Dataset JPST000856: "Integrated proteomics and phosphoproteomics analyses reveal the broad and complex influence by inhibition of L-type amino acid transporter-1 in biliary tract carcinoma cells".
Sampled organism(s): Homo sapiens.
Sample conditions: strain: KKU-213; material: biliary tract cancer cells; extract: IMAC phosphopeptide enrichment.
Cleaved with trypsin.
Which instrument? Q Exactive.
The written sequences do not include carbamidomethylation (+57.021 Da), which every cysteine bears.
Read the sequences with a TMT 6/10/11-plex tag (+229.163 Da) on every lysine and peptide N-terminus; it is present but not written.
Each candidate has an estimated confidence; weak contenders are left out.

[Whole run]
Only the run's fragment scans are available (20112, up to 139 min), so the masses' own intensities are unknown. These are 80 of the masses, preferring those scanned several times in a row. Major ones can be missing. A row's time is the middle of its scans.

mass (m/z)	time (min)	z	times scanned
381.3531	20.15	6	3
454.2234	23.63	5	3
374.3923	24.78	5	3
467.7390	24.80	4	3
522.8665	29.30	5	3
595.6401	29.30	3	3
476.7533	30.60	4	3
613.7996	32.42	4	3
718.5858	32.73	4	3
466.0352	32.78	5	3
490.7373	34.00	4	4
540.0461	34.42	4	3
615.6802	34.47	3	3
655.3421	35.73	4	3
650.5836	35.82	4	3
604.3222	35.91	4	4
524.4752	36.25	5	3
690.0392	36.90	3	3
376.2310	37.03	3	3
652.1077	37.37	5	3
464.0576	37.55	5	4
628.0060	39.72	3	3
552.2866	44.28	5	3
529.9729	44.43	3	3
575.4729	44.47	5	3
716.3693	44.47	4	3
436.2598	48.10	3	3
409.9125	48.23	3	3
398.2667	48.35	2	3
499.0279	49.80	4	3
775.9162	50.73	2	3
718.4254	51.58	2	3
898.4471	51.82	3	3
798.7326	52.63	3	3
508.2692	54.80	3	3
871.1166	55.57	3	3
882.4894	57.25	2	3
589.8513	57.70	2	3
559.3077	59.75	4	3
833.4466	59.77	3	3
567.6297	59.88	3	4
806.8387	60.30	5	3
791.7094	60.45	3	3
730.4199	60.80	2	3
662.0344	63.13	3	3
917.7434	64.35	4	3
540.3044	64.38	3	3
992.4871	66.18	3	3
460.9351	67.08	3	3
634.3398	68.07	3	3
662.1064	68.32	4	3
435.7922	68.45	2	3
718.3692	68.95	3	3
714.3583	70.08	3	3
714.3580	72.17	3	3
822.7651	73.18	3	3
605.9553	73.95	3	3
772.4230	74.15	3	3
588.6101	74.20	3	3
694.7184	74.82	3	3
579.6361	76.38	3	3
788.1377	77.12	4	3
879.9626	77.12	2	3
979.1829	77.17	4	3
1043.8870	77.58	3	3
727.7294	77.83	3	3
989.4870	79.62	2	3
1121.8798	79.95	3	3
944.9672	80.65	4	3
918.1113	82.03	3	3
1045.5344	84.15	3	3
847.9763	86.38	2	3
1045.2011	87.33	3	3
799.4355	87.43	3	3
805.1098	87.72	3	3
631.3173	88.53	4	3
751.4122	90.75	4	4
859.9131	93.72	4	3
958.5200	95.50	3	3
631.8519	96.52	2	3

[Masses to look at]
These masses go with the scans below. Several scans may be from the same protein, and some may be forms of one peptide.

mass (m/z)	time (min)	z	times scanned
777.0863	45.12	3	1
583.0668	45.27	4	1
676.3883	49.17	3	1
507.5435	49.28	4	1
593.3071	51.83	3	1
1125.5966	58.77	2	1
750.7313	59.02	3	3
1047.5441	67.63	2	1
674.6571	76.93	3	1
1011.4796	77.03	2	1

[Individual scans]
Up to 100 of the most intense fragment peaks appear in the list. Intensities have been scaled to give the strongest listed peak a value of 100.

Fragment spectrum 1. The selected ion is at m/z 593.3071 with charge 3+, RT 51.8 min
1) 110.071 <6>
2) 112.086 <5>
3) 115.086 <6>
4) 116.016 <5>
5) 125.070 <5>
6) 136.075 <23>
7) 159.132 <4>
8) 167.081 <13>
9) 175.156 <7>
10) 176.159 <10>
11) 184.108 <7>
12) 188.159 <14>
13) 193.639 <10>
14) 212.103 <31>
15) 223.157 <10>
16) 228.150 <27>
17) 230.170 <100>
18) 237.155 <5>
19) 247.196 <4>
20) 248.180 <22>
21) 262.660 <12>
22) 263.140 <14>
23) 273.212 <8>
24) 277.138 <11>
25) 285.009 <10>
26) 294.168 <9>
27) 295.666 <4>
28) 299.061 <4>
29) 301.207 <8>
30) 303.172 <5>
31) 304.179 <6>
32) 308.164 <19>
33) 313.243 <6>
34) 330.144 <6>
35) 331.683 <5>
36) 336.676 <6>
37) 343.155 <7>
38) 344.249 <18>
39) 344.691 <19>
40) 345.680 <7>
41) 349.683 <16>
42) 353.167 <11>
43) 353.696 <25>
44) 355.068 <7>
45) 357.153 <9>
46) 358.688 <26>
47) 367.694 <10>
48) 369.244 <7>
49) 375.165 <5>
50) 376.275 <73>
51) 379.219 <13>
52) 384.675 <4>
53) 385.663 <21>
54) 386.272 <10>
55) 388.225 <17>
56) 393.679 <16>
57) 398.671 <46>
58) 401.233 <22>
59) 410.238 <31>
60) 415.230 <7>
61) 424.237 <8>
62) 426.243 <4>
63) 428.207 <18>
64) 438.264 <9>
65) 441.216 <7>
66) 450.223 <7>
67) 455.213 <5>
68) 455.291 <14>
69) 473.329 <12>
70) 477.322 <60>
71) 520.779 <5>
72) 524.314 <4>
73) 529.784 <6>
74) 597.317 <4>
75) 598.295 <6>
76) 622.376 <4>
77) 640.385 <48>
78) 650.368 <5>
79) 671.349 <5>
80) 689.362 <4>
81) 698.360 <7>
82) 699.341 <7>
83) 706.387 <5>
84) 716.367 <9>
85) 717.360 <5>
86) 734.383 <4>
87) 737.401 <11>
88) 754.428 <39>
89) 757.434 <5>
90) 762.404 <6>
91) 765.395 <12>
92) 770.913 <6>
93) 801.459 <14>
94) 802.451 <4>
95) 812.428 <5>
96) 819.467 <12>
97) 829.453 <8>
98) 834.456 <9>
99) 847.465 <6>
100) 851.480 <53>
Peak annotations:
mz,ion
376.275,y1
477.322,y2
640.385,y3
754.428,y4
851.480,y5
426.243,y5^2
386.272,b1
193.639,b1^2
277.138,b2^2
357.153,b3^2
622.376,y3-H2O
737.401,y4-NH3
834.456,y5-NH3
455.291,b2-H3PO4
228.150,b2-H3PO4^2
308.164,b3-H3PO4^2
716.367,b4-H3PO4
358.688,b4-H3PO4^2
398.671,b4-H2O^2
829.453,b5-H3PO4
415.230,b5-H3PO4^2
455.213,b5-H2O^2
520.779,b7-H3PO4^2
184.108,internal-PN-CO
212.103,internal-PN
375.165,internal-PNY
112.086,imm(R-NH3)
136.075,imm(Y)
230.170,tag ion
Matches:
  RS(+79.97)CTLPNYTK (prob. 99%)
Source protein: Structural maintenance of chromosomes flexible hinge domain-containing protein 1 (SMCHD1, A6NHR9)

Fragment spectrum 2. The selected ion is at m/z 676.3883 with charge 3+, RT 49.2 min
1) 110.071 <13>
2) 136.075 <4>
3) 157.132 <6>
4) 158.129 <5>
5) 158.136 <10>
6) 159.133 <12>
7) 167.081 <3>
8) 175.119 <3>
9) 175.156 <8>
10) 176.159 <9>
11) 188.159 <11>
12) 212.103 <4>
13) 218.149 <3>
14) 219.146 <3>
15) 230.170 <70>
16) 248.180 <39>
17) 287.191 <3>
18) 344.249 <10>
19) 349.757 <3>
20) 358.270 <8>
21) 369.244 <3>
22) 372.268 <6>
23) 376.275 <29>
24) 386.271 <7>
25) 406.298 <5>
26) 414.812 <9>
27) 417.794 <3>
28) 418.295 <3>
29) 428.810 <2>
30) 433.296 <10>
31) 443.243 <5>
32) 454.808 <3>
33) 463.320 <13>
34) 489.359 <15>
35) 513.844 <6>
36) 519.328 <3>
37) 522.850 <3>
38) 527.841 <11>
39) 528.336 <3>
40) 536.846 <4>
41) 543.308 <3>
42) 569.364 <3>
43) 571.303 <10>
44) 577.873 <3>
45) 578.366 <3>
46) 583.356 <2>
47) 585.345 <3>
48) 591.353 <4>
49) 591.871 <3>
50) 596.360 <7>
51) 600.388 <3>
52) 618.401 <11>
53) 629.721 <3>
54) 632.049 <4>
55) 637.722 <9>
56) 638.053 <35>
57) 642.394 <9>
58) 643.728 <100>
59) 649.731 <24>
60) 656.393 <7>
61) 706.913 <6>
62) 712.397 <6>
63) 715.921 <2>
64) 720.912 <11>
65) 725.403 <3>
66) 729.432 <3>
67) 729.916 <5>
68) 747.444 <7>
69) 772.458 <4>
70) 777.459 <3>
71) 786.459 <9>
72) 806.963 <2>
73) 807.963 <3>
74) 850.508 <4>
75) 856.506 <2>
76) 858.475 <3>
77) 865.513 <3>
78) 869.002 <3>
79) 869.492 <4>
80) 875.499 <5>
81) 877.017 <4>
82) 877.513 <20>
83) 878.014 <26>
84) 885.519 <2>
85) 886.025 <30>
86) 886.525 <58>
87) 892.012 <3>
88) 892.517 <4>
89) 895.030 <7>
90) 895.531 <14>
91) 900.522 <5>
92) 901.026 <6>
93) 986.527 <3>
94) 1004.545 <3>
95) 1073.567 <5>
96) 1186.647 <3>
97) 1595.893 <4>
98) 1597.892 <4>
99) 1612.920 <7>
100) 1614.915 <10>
Peak annotations:
mz,ion
376.275,y1
489.359,y2
618.401,y3
747.444,y4
875.499,y5
1004.545,y6
386.271,b1
372.268,b2^2
428.810,b3^2
600.388,y3-H2O
729.432,y4-H2O
858.475,y5-NH3
986.527,y6-H2O
1073.567,y7-H3PO4
1186.647,y8-H3PO4
772.458,y9-H3PO4^2
463.320,b4-H3PO4^2
527.841,b5-H3PO4^2
591.871,b6-H3PO4^2
656.393,b7-H3PO4^2
720.912,b8-H3PO4^2
777.459,b9-H3PO4^2
643.728,precursor-H3PO4^3
230.170,tag ion
Matches:
  RKLS(+79.97)EQEELK (prob. 99%)
Source protein: Structural maintenance of chromosomes flexible hinge domain-containing protein 1 (SMCHD1, A6NHR9)

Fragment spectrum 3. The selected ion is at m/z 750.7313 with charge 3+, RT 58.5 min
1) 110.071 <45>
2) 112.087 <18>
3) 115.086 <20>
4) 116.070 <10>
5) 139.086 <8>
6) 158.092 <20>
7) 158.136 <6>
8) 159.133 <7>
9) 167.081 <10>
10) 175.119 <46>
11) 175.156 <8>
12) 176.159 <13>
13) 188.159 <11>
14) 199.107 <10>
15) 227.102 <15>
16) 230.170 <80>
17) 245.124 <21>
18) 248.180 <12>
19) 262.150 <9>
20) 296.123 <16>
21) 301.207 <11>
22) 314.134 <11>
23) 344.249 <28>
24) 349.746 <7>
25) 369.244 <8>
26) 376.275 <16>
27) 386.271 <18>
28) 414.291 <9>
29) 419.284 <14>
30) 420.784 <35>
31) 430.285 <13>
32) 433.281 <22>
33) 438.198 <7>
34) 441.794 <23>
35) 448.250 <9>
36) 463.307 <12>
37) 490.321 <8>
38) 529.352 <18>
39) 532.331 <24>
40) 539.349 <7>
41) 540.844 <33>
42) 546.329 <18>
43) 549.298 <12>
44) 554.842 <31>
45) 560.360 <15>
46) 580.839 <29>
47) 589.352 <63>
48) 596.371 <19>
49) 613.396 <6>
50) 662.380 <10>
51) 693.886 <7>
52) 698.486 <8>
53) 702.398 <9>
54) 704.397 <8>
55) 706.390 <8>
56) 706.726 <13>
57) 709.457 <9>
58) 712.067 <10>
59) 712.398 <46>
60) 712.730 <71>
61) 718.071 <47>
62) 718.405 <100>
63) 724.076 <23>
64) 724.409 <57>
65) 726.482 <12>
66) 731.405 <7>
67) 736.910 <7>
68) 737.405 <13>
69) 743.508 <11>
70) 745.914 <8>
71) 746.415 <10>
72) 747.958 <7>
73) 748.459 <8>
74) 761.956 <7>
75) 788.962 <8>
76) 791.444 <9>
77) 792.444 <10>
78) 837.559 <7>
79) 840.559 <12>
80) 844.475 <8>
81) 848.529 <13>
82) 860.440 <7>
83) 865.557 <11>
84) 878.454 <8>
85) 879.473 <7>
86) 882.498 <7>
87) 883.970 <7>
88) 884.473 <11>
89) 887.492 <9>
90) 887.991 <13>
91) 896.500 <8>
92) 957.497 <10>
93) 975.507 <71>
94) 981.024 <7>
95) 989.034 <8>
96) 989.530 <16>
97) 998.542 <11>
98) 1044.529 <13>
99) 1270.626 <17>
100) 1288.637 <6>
Peak annotations:
mz,ion
175.119,y1
262.150,y2
448.250,y4
549.298,y5
662.380,y6
878.454,y8
975.507,y9
386.271,b1
613.396,b4
726.482,b5
441.794,b6^2
490.321,b7^2
554.842,b8^2
158.092,y1-NH3
245.124,y2-NH3
731.405,y7-H2O
860.440,y8-H2O
957.497,y9-H2O
1044.529,y10-H3PO4
1270.626,y12-H3PO4
883.970,y17-H3PO4^2
539.349,b3-NH3
596.371,b4-NH3
709.457,b5-NH3
865.557,b6-NH3
433.281,b6-NH3^2
546.329,b8-NH3^2
589.352,b9-H3PO4^2
702.398,b11-H3PO4^2
745.914,b12-H3PO4^2
896.500,b15-H3PO4^2
698.486,a5
718.071,precursor-H3PO4^3
296.123,internal-PES-H2O
314.134,internal-PES
112.087,imm(R-NH3)
230.170,tag ion
718.405,precursor-H3PO4^3 iso1
746.415,b12-H3PO4^2 iso1
884.473,y17-H3PO4^2 iso1
Matches:
  RLGGLRPES(+79.97)PESLTSVSR (prob. 99%)
Source protein: Coiled-coil domain-containing protein 86 (CCDC86, Q9H6F5)

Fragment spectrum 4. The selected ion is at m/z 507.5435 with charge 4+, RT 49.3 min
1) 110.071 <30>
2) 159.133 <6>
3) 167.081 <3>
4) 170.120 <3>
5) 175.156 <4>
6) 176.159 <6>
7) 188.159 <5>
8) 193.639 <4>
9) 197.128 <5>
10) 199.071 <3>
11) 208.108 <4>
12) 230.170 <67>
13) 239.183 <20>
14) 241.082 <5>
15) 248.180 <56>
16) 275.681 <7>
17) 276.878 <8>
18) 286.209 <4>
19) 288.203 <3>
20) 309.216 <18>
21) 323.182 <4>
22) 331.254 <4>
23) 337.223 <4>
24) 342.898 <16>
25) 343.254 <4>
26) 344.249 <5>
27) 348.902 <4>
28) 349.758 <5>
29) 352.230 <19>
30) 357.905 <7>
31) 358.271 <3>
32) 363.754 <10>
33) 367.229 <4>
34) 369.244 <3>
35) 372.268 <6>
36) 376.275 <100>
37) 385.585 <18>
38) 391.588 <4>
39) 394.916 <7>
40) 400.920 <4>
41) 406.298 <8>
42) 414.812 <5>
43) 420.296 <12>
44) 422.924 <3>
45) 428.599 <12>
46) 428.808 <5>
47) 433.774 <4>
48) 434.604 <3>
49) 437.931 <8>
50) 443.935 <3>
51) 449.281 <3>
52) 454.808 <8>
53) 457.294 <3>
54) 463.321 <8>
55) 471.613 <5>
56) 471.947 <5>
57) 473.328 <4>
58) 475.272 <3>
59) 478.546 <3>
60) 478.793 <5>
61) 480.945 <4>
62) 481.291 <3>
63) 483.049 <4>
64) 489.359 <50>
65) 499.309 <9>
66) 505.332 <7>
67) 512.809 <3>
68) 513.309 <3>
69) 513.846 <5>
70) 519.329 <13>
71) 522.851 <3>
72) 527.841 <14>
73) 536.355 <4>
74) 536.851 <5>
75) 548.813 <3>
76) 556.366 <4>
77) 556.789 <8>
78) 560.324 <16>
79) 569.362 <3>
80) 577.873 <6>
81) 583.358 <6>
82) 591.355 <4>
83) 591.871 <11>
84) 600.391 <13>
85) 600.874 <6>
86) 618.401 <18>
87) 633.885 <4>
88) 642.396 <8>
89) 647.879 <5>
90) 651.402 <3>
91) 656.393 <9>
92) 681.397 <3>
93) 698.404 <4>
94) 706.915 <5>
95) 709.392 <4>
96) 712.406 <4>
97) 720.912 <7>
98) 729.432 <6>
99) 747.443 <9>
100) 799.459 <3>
Same neutral mass as scan 2, at another charge and at about the same time. The peaks in common include that scan's b2^2, b3^2, y1, y2, y3 and y4.
Peak annotations:
mz,ion
376.275,y1
489.359,y2
618.401,y3
747.443,y4
193.639,b1^2
372.268,b2^2
428.808,b3^2
286.209,b3^3
600.391,y3-H2O
729.432,y4-H2O
363.754,b2-NH3^2
420.296,b3-NH3^2
463.321,b4-H3PO4^2
527.841,b5-H3PO4^2
591.871,b6-H3PO4^2
656.393,b7-H3PO4^2
720.912,b8-H3PO4^2
483.049,precursor-H3PO4^4
230.170,tag ion
Matches:
  RKLS(+79.97)EQEELK (prob. 99%)
Source protein: Structural maintenance of chromosomes flexible hinge domain-containing protein 1 (SMCHD1, A6NHR9)

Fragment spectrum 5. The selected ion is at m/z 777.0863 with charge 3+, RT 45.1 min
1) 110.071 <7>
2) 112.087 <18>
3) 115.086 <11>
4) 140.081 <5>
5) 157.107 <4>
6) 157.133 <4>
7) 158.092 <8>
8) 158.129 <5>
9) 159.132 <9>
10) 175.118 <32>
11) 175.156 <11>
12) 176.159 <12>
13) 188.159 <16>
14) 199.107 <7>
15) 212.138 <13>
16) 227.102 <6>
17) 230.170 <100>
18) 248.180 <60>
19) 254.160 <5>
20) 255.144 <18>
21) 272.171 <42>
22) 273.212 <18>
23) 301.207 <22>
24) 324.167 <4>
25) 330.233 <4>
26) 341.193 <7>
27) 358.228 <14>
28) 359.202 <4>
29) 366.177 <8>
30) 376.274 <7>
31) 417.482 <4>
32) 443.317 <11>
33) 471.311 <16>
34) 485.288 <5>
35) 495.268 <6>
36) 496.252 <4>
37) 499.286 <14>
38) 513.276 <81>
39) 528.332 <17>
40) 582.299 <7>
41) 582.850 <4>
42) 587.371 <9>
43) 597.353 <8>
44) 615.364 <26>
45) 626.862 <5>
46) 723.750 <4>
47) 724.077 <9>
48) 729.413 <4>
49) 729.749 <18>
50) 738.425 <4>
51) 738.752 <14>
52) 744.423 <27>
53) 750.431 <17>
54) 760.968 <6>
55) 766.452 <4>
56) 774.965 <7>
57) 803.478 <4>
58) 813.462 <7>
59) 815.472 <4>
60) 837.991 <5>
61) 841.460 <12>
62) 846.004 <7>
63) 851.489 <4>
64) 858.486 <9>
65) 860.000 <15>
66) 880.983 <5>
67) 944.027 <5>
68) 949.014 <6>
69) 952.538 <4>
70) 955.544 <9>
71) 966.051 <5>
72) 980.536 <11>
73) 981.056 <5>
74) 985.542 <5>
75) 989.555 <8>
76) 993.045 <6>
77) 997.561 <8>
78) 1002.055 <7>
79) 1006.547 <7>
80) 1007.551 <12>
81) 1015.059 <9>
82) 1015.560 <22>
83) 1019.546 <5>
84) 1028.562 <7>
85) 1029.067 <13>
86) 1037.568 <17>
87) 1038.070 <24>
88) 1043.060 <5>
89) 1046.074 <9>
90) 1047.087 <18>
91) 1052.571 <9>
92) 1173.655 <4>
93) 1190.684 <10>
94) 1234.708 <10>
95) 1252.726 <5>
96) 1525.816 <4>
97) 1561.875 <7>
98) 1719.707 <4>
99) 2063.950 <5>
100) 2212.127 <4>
Peak annotations:
mz,ion
175.118,y1
272.171,y2
359.202,y3
513.276,y5
301.207,b1
358.228,b2
471.311,b3
528.332,b4
615.364,b5
841.460,b7
997.561,b8
499.286,b8^2
774.965,b11^2
157.107,y1-H2O
158.092,y1-NH3
254.160,y2-H2O
255.144,y2-NH3
341.193,y3-H2O
495.268,y5-H2O
496.252,y5-NH3
582.299,y6-H3PO4
1234.708,y10-H3PO4
880.983,y15-H3PO4^2
597.353,b5-H2O
980.536,b8-NH3
1173.655,b10-H2O
766.452,b11-NH3^2
860.000,b13-H3PO4^2
273.212,a1
330.233,a2
443.317,a3
587.371,a5
813.462,a7
744.423,precursor-H3PO4^3
199.107,internal-PE-CO
227.102,internal-PE
112.087,imm(R-NH3)
230.170,tag ion
Matches:
  AGLGSPERPPKTS(+79.97)PGSPR (prob. 98%)
Source protein: Coiled-coil domain-containing protein 86 (CCDC86, Q9H6F5)

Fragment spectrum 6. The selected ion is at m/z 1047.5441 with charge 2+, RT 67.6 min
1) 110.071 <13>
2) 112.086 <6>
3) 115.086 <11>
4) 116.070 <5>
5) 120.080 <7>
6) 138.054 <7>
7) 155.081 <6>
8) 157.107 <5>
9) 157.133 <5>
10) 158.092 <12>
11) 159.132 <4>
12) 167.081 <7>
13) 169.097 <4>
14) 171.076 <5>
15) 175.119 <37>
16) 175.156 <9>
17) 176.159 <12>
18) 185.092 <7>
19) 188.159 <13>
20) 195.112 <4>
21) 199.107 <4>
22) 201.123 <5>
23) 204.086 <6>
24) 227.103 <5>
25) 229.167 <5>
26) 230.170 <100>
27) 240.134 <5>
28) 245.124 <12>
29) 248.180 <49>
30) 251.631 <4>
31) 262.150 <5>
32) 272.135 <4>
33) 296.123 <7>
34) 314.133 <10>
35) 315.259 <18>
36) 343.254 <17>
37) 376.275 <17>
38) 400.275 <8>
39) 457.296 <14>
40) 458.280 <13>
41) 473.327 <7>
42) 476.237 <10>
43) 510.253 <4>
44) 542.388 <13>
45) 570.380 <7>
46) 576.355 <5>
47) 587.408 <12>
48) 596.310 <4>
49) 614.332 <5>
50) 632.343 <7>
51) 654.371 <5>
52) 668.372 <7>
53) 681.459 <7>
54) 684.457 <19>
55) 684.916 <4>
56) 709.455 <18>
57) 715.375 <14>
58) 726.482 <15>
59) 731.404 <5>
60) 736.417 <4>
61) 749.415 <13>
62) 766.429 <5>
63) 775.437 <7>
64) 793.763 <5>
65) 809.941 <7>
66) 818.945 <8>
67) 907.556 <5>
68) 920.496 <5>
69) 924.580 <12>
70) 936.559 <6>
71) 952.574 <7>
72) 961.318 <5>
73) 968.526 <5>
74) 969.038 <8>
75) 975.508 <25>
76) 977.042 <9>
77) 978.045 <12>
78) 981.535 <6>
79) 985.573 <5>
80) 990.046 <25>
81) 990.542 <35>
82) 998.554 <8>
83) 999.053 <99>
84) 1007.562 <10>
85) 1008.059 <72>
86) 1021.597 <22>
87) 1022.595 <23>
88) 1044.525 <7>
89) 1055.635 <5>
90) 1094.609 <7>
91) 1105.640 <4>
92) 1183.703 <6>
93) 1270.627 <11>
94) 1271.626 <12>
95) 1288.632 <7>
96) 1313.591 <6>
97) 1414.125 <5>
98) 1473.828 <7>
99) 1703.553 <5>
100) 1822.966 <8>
Compared with scan 3, the neutral mass is about 156.10 Da lighter. The peaks in common include scan 3's y1, y2 and y9. Moved by the same mass: scan 3's b4 to 457.296 (b3 here), b5 to 570.380 (b4 here).
Peak annotations:
mz,ion
175.119,y1
262.150,y2
749.415,y7
975.508,y9
343.254,b1
400.275,b2
457.296,b3
570.380,b4
726.482,b5
952.574,b7
157.107,y1-H2O
158.092,y1-NH3
245.124,y2-NH3
731.404,y7-H2O
1044.525,y10-H3PO4
1270.627,y12-H3PO4
709.455,b5-NH3
1021.597,b8-H3PO4
315.259,a1
542.388,a4
924.580,a7
998.554,precursor-H3PO4^2
296.123,internal-PES-H2O
314.133,internal-PES
112.086,imm(R-NH3)
230.170,tag ion
1022.595,b8-H3PO4 iso1
1271.626,y12-H3PO4 iso1
Matches:
  LGGLRPES(+79.97)PESLTSVSR (prob. 99%)
Source protein: Coiled-coil domain-containing protein 86 (CCDC86, Q9H6F5)

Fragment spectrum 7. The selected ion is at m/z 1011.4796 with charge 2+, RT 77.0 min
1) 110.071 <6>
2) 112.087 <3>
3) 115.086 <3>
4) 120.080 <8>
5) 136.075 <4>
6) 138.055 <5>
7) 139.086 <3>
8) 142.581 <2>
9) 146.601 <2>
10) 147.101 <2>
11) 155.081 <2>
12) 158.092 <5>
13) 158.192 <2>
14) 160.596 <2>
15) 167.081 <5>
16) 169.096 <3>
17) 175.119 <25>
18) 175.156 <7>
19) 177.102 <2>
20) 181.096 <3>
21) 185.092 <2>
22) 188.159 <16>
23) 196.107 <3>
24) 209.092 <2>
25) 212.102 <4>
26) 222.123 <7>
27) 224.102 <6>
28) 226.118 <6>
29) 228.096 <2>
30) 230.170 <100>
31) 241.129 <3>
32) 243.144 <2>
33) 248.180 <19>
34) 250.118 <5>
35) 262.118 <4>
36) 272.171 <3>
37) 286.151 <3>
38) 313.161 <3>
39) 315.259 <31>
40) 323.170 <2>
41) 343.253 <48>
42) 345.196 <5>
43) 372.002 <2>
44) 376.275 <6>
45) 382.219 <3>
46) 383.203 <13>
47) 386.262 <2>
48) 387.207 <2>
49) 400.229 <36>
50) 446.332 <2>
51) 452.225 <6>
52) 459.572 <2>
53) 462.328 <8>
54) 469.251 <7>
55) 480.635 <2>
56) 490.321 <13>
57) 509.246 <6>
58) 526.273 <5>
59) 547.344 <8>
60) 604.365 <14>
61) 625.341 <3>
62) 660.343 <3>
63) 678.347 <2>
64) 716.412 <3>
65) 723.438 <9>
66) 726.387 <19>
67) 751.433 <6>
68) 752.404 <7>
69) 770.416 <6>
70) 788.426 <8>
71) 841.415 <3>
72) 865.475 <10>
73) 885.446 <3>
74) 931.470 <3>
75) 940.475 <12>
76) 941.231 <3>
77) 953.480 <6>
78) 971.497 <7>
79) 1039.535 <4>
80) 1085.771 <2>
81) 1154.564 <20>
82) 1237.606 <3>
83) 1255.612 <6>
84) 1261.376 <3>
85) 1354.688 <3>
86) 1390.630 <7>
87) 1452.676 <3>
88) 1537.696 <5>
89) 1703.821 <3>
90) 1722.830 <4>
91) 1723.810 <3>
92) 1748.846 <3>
Peak annotations:
mz,ion
175.119,y1
400.229,y3
343.253,b1
490.321,b2
547.344,b3
604.365,b4
751.433,b5
865.475,b6
1039.535,b8
1154.564,b9
1255.612,b10
1354.688,b11
158.092,y1-NH3
286.151,y2-NH3
382.219,y3-H2O
383.203,y3-NH3
469.251,y4-H3PO4
770.416,y7-H3PO4
885.446,y8-H3PO4
1237.606,b10-H2O
315.259,a1
462.328,a2
723.438,a5
226.118,internal-PQ
262.118,internal-FN
112.087,imm(R-NH3)
120.080,imm(F)
230.170,tag ion
Matches:
  LFGGFNSSDTVTS(+79.97)PQR (prob. 98%)
Source protein: Proto-oncogene tyrosine-protein kinase Src (SRC, P12931)

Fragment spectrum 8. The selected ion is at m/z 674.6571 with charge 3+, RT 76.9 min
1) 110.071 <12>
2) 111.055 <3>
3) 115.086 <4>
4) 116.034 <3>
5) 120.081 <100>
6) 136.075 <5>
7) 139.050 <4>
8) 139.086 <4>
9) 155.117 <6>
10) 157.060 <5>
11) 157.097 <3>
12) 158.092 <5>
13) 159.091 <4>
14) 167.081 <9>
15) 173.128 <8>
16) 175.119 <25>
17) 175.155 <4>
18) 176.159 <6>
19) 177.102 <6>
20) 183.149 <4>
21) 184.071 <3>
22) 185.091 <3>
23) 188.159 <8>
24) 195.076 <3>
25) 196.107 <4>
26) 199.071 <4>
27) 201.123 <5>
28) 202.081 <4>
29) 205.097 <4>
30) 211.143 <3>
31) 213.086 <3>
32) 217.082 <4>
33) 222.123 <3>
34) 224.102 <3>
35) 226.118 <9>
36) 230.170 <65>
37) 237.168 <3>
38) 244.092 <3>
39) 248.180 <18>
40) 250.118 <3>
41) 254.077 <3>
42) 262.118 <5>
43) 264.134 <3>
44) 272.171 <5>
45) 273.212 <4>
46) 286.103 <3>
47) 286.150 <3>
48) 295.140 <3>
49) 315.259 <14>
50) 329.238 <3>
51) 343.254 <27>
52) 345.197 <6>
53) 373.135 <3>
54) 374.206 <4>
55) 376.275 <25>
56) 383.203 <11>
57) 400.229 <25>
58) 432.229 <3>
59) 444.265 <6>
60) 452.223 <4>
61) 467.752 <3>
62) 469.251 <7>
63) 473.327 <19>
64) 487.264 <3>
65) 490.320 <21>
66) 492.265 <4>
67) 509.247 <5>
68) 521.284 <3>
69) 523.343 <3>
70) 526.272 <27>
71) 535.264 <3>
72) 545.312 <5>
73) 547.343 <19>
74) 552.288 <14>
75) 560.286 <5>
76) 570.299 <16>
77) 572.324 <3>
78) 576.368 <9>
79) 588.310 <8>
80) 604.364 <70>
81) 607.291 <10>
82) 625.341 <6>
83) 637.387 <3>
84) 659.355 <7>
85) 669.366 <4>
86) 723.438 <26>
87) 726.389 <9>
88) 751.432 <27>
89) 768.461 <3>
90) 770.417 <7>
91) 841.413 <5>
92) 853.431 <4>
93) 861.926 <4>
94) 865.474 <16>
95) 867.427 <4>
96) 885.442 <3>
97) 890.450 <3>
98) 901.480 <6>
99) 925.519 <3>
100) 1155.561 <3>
Same neutral mass as scan 7, in a different charge state and at about the same time. The peaks in common include that scan's b1, b2, b3, b4, b5, b6, y1 and y3.
Peak annotations:
mz,ion
175.119,y1
400.229,y3
343.254,b1
490.320,b2
547.343,b3
604.364,b4
751.432,b5
865.474,b6
158.092,y1-NH3
286.150,y2-NH3
383.203,y3-NH3
469.251,y4-H3PO4
570.299,y5-H3PO4
669.366,y6-H3PO4
770.417,y7-H3PO4
885.442,y8-H3PO4
315.259,a1
576.368,a4
723.438,a5
173.128,internal-TV-CO
177.102,internal-FG-CO
184.071,internal-NS-H2O
199.071,internal-DT-H2O
201.123,internal-TV
202.081,internal-NS
205.097,internal-FG
217.082,internal-DT
226.118,internal-PQ
262.118,internal-FN
120.081,imm(F)
230.170,tag ion
Matches:
  LFGGFNSSDTVTS(+79.97)PQR (prob. 75%)
  LFGGFNSSDTVT(+79.97)SPQR (prob. 15%)
  LFGGFNSSDT(+79.97)VTSPQR (prob. 5%)
Source protein: Proto-oncogene tyrosine-protein kinase Src (SRC, P12931)

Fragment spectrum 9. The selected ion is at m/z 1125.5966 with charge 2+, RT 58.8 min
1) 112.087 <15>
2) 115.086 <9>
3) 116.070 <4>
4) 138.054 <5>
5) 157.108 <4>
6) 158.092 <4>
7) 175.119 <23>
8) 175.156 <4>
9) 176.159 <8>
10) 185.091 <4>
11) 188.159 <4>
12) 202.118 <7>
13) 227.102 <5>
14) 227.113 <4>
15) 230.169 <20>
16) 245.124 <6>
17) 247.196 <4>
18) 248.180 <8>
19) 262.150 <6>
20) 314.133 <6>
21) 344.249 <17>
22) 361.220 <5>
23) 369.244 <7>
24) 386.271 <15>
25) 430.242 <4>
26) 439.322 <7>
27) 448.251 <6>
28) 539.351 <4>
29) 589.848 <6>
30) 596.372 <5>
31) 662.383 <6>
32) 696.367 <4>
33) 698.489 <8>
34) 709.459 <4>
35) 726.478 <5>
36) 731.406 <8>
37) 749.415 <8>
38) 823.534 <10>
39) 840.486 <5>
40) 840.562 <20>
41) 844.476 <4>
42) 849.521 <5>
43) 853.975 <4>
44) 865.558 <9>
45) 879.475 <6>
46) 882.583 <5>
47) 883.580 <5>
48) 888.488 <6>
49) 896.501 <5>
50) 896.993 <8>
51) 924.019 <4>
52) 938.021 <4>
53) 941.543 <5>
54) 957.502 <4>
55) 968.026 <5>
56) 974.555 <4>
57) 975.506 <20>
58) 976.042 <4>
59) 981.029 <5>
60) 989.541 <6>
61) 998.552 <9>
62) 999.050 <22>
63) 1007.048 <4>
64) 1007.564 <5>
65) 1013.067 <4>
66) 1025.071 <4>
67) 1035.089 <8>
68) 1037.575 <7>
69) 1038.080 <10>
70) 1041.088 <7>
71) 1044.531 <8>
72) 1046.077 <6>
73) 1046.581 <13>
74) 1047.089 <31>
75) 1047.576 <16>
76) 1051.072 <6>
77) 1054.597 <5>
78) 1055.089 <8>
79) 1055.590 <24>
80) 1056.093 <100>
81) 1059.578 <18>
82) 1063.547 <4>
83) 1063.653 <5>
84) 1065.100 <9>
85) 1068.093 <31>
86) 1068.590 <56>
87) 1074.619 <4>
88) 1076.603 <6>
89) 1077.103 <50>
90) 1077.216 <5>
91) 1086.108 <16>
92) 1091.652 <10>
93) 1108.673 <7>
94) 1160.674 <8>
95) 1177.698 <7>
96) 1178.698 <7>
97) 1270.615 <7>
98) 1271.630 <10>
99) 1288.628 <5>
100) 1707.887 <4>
Same neutral mass as scan 3, in a different charge state and at about the same time. The peaks in common include scan 3's b1, b5, y1, y2, y4, y6 and y9.
Peak annotations:
mz,ion
175.119,y1
262.150,y2
361.220,y3
448.251,y4
662.383,y6
749.415,y7
975.506,y9
386.271,b1
726.478,b5
882.583,b6
1108.673,b8
157.108,y1-H2O
158.092,y1-NH3
245.124,y2-NH3
430.242,y4-H2O
731.406,y7-H2O
957.502,y9-H2O
1044.531,y10-H3PO4
1270.615,y12-H3PO4
539.351,b3-NH3
596.372,b4-NH3
709.459,b5-NH3
865.558,b6-NH3
1091.652,b8-NH3
1177.698,b9-H3PO4
896.501,b15-H3PO4^2
989.541,b17-H3PO4^2
698.489,a5
1076.603,precursor-H3PO4^2
314.133,internal-PES
112.087,imm(R-NH3)
230.169,tag ion
883.580,b6 iso1
1178.698,b9-H3PO4 iso1
Matches:
  RLGGLRPES(+79.97)PESLTSVSR (prob. 95%)
Source protein: Coiled-coil domain-containing protein 86 (CCDC86, Q9H6F5)

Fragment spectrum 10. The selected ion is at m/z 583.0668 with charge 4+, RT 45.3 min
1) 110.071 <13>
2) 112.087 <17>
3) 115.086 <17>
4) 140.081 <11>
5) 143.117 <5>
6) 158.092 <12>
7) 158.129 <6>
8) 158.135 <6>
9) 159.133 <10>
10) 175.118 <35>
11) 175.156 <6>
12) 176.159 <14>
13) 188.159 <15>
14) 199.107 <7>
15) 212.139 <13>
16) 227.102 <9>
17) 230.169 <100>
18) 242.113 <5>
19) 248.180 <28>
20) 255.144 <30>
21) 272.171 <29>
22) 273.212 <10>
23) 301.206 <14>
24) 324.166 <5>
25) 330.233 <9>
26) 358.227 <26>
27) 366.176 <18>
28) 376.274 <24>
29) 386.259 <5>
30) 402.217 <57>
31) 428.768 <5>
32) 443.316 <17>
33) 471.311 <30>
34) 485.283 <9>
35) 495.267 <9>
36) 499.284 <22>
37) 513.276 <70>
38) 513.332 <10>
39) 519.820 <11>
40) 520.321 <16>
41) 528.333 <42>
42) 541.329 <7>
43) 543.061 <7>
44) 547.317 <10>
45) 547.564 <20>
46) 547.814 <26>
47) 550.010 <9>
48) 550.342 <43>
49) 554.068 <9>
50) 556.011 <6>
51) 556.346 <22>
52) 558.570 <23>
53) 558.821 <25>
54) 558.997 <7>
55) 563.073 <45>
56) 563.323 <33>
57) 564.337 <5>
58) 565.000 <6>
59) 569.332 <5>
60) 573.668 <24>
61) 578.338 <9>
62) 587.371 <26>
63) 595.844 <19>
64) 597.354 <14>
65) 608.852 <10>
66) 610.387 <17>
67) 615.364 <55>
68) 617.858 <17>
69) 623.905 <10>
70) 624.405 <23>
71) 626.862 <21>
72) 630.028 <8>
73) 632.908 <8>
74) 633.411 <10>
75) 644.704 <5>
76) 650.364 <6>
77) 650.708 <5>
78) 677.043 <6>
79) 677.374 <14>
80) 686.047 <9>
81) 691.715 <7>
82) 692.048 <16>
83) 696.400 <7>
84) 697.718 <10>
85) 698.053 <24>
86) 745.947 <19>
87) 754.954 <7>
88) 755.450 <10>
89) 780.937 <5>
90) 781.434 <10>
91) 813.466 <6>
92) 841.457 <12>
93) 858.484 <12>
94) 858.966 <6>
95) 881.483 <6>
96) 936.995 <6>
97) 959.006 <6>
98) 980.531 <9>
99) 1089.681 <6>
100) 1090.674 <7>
Same neutral mass as scan 5, at another charge and at about the same time. Shared peaks include scan 5's b3, b4, b5, b7, b8^2, y1, y2 and y5.
Peak annotations:
mz,ion
175.118,y1
272.171,y2
513.276,y5
301.206,b1
358.227,b2
471.311,b3
528.333,b4
615.364,b5
841.457,b7
499.284,b8^2
547.814,b9^2
158.092,y1-NH3
255.144,y2-NH3
495.267,y5-H2O
569.332,y9-H3PO4^2
617.858,y10-H3PO4^2
597.354,b5-H2O
980.531,b8-NH3
273.212,a1
330.233,a2
443.316,a3
587.371,a5
813.466,a7
558.570,precursor-H3PO4^4
242.113,internal-GSP
112.087,imm(R-NH3)
230.169,tag ion
558.821,precursor-H3PO4^4 iso1
Matches:
  AGLGSPERPPKTS(+79.97)PGSPR (prob. 90%)
  AGLGSPERPPKT(+79.97)SPGSPR (prob. 5%)
Source protein: Coiled-coil domain-containing protein 86 (CCDC86, Q9H6F5)

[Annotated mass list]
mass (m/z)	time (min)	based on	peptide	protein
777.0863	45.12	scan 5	AGLGSPERPPKTS(+79.97)PGSPR	CCDC86
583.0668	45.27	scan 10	AGLGSPERPPKTS(+79.97)PGSPR (site uncertain)	CCDC86
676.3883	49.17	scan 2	RKLS(+79.97)EQEELK	SMCHD1
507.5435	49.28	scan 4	RKLS(+79.97)EQEELK	SMCHD1
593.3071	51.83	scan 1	RS(+79.97)CTLPNYTK	SMCHD1
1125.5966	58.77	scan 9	RLGGLRPES(+79.97)PESLTSVSR	CCDC86
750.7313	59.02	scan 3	RLGGLRPES(+79.97)PESLTSVSR	CCDC86
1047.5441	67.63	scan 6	LGGLRPES(+79.97)PESLTSVSR	CCDC86
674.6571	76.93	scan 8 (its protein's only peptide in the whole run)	LFGGFNSSDTVTS(+79.97)PQR (site uncertain)	SRC (rests on one peptide)
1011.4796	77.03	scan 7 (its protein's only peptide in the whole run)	LFGGFNSSDTVTS(+79.97)PQR	SRC (rests on one peptide)

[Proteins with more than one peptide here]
- Scans 1, 2 and 4: 2 peptides of Structural maintenance of chromosomes flexible hinge domain-containing protein 1 (SMCHD1, A6NHR9). These scans cover residues 1694-1703 and 1708-1717 of its 2005 residues.
- Scans 3, 5, 6, 9 and 10: 3 peptides of Coiled-coil domain-containing protein 86 (CCDC86, Q9H6F5). These scans cover residues 10-27 and 54-71 of its 360 residues.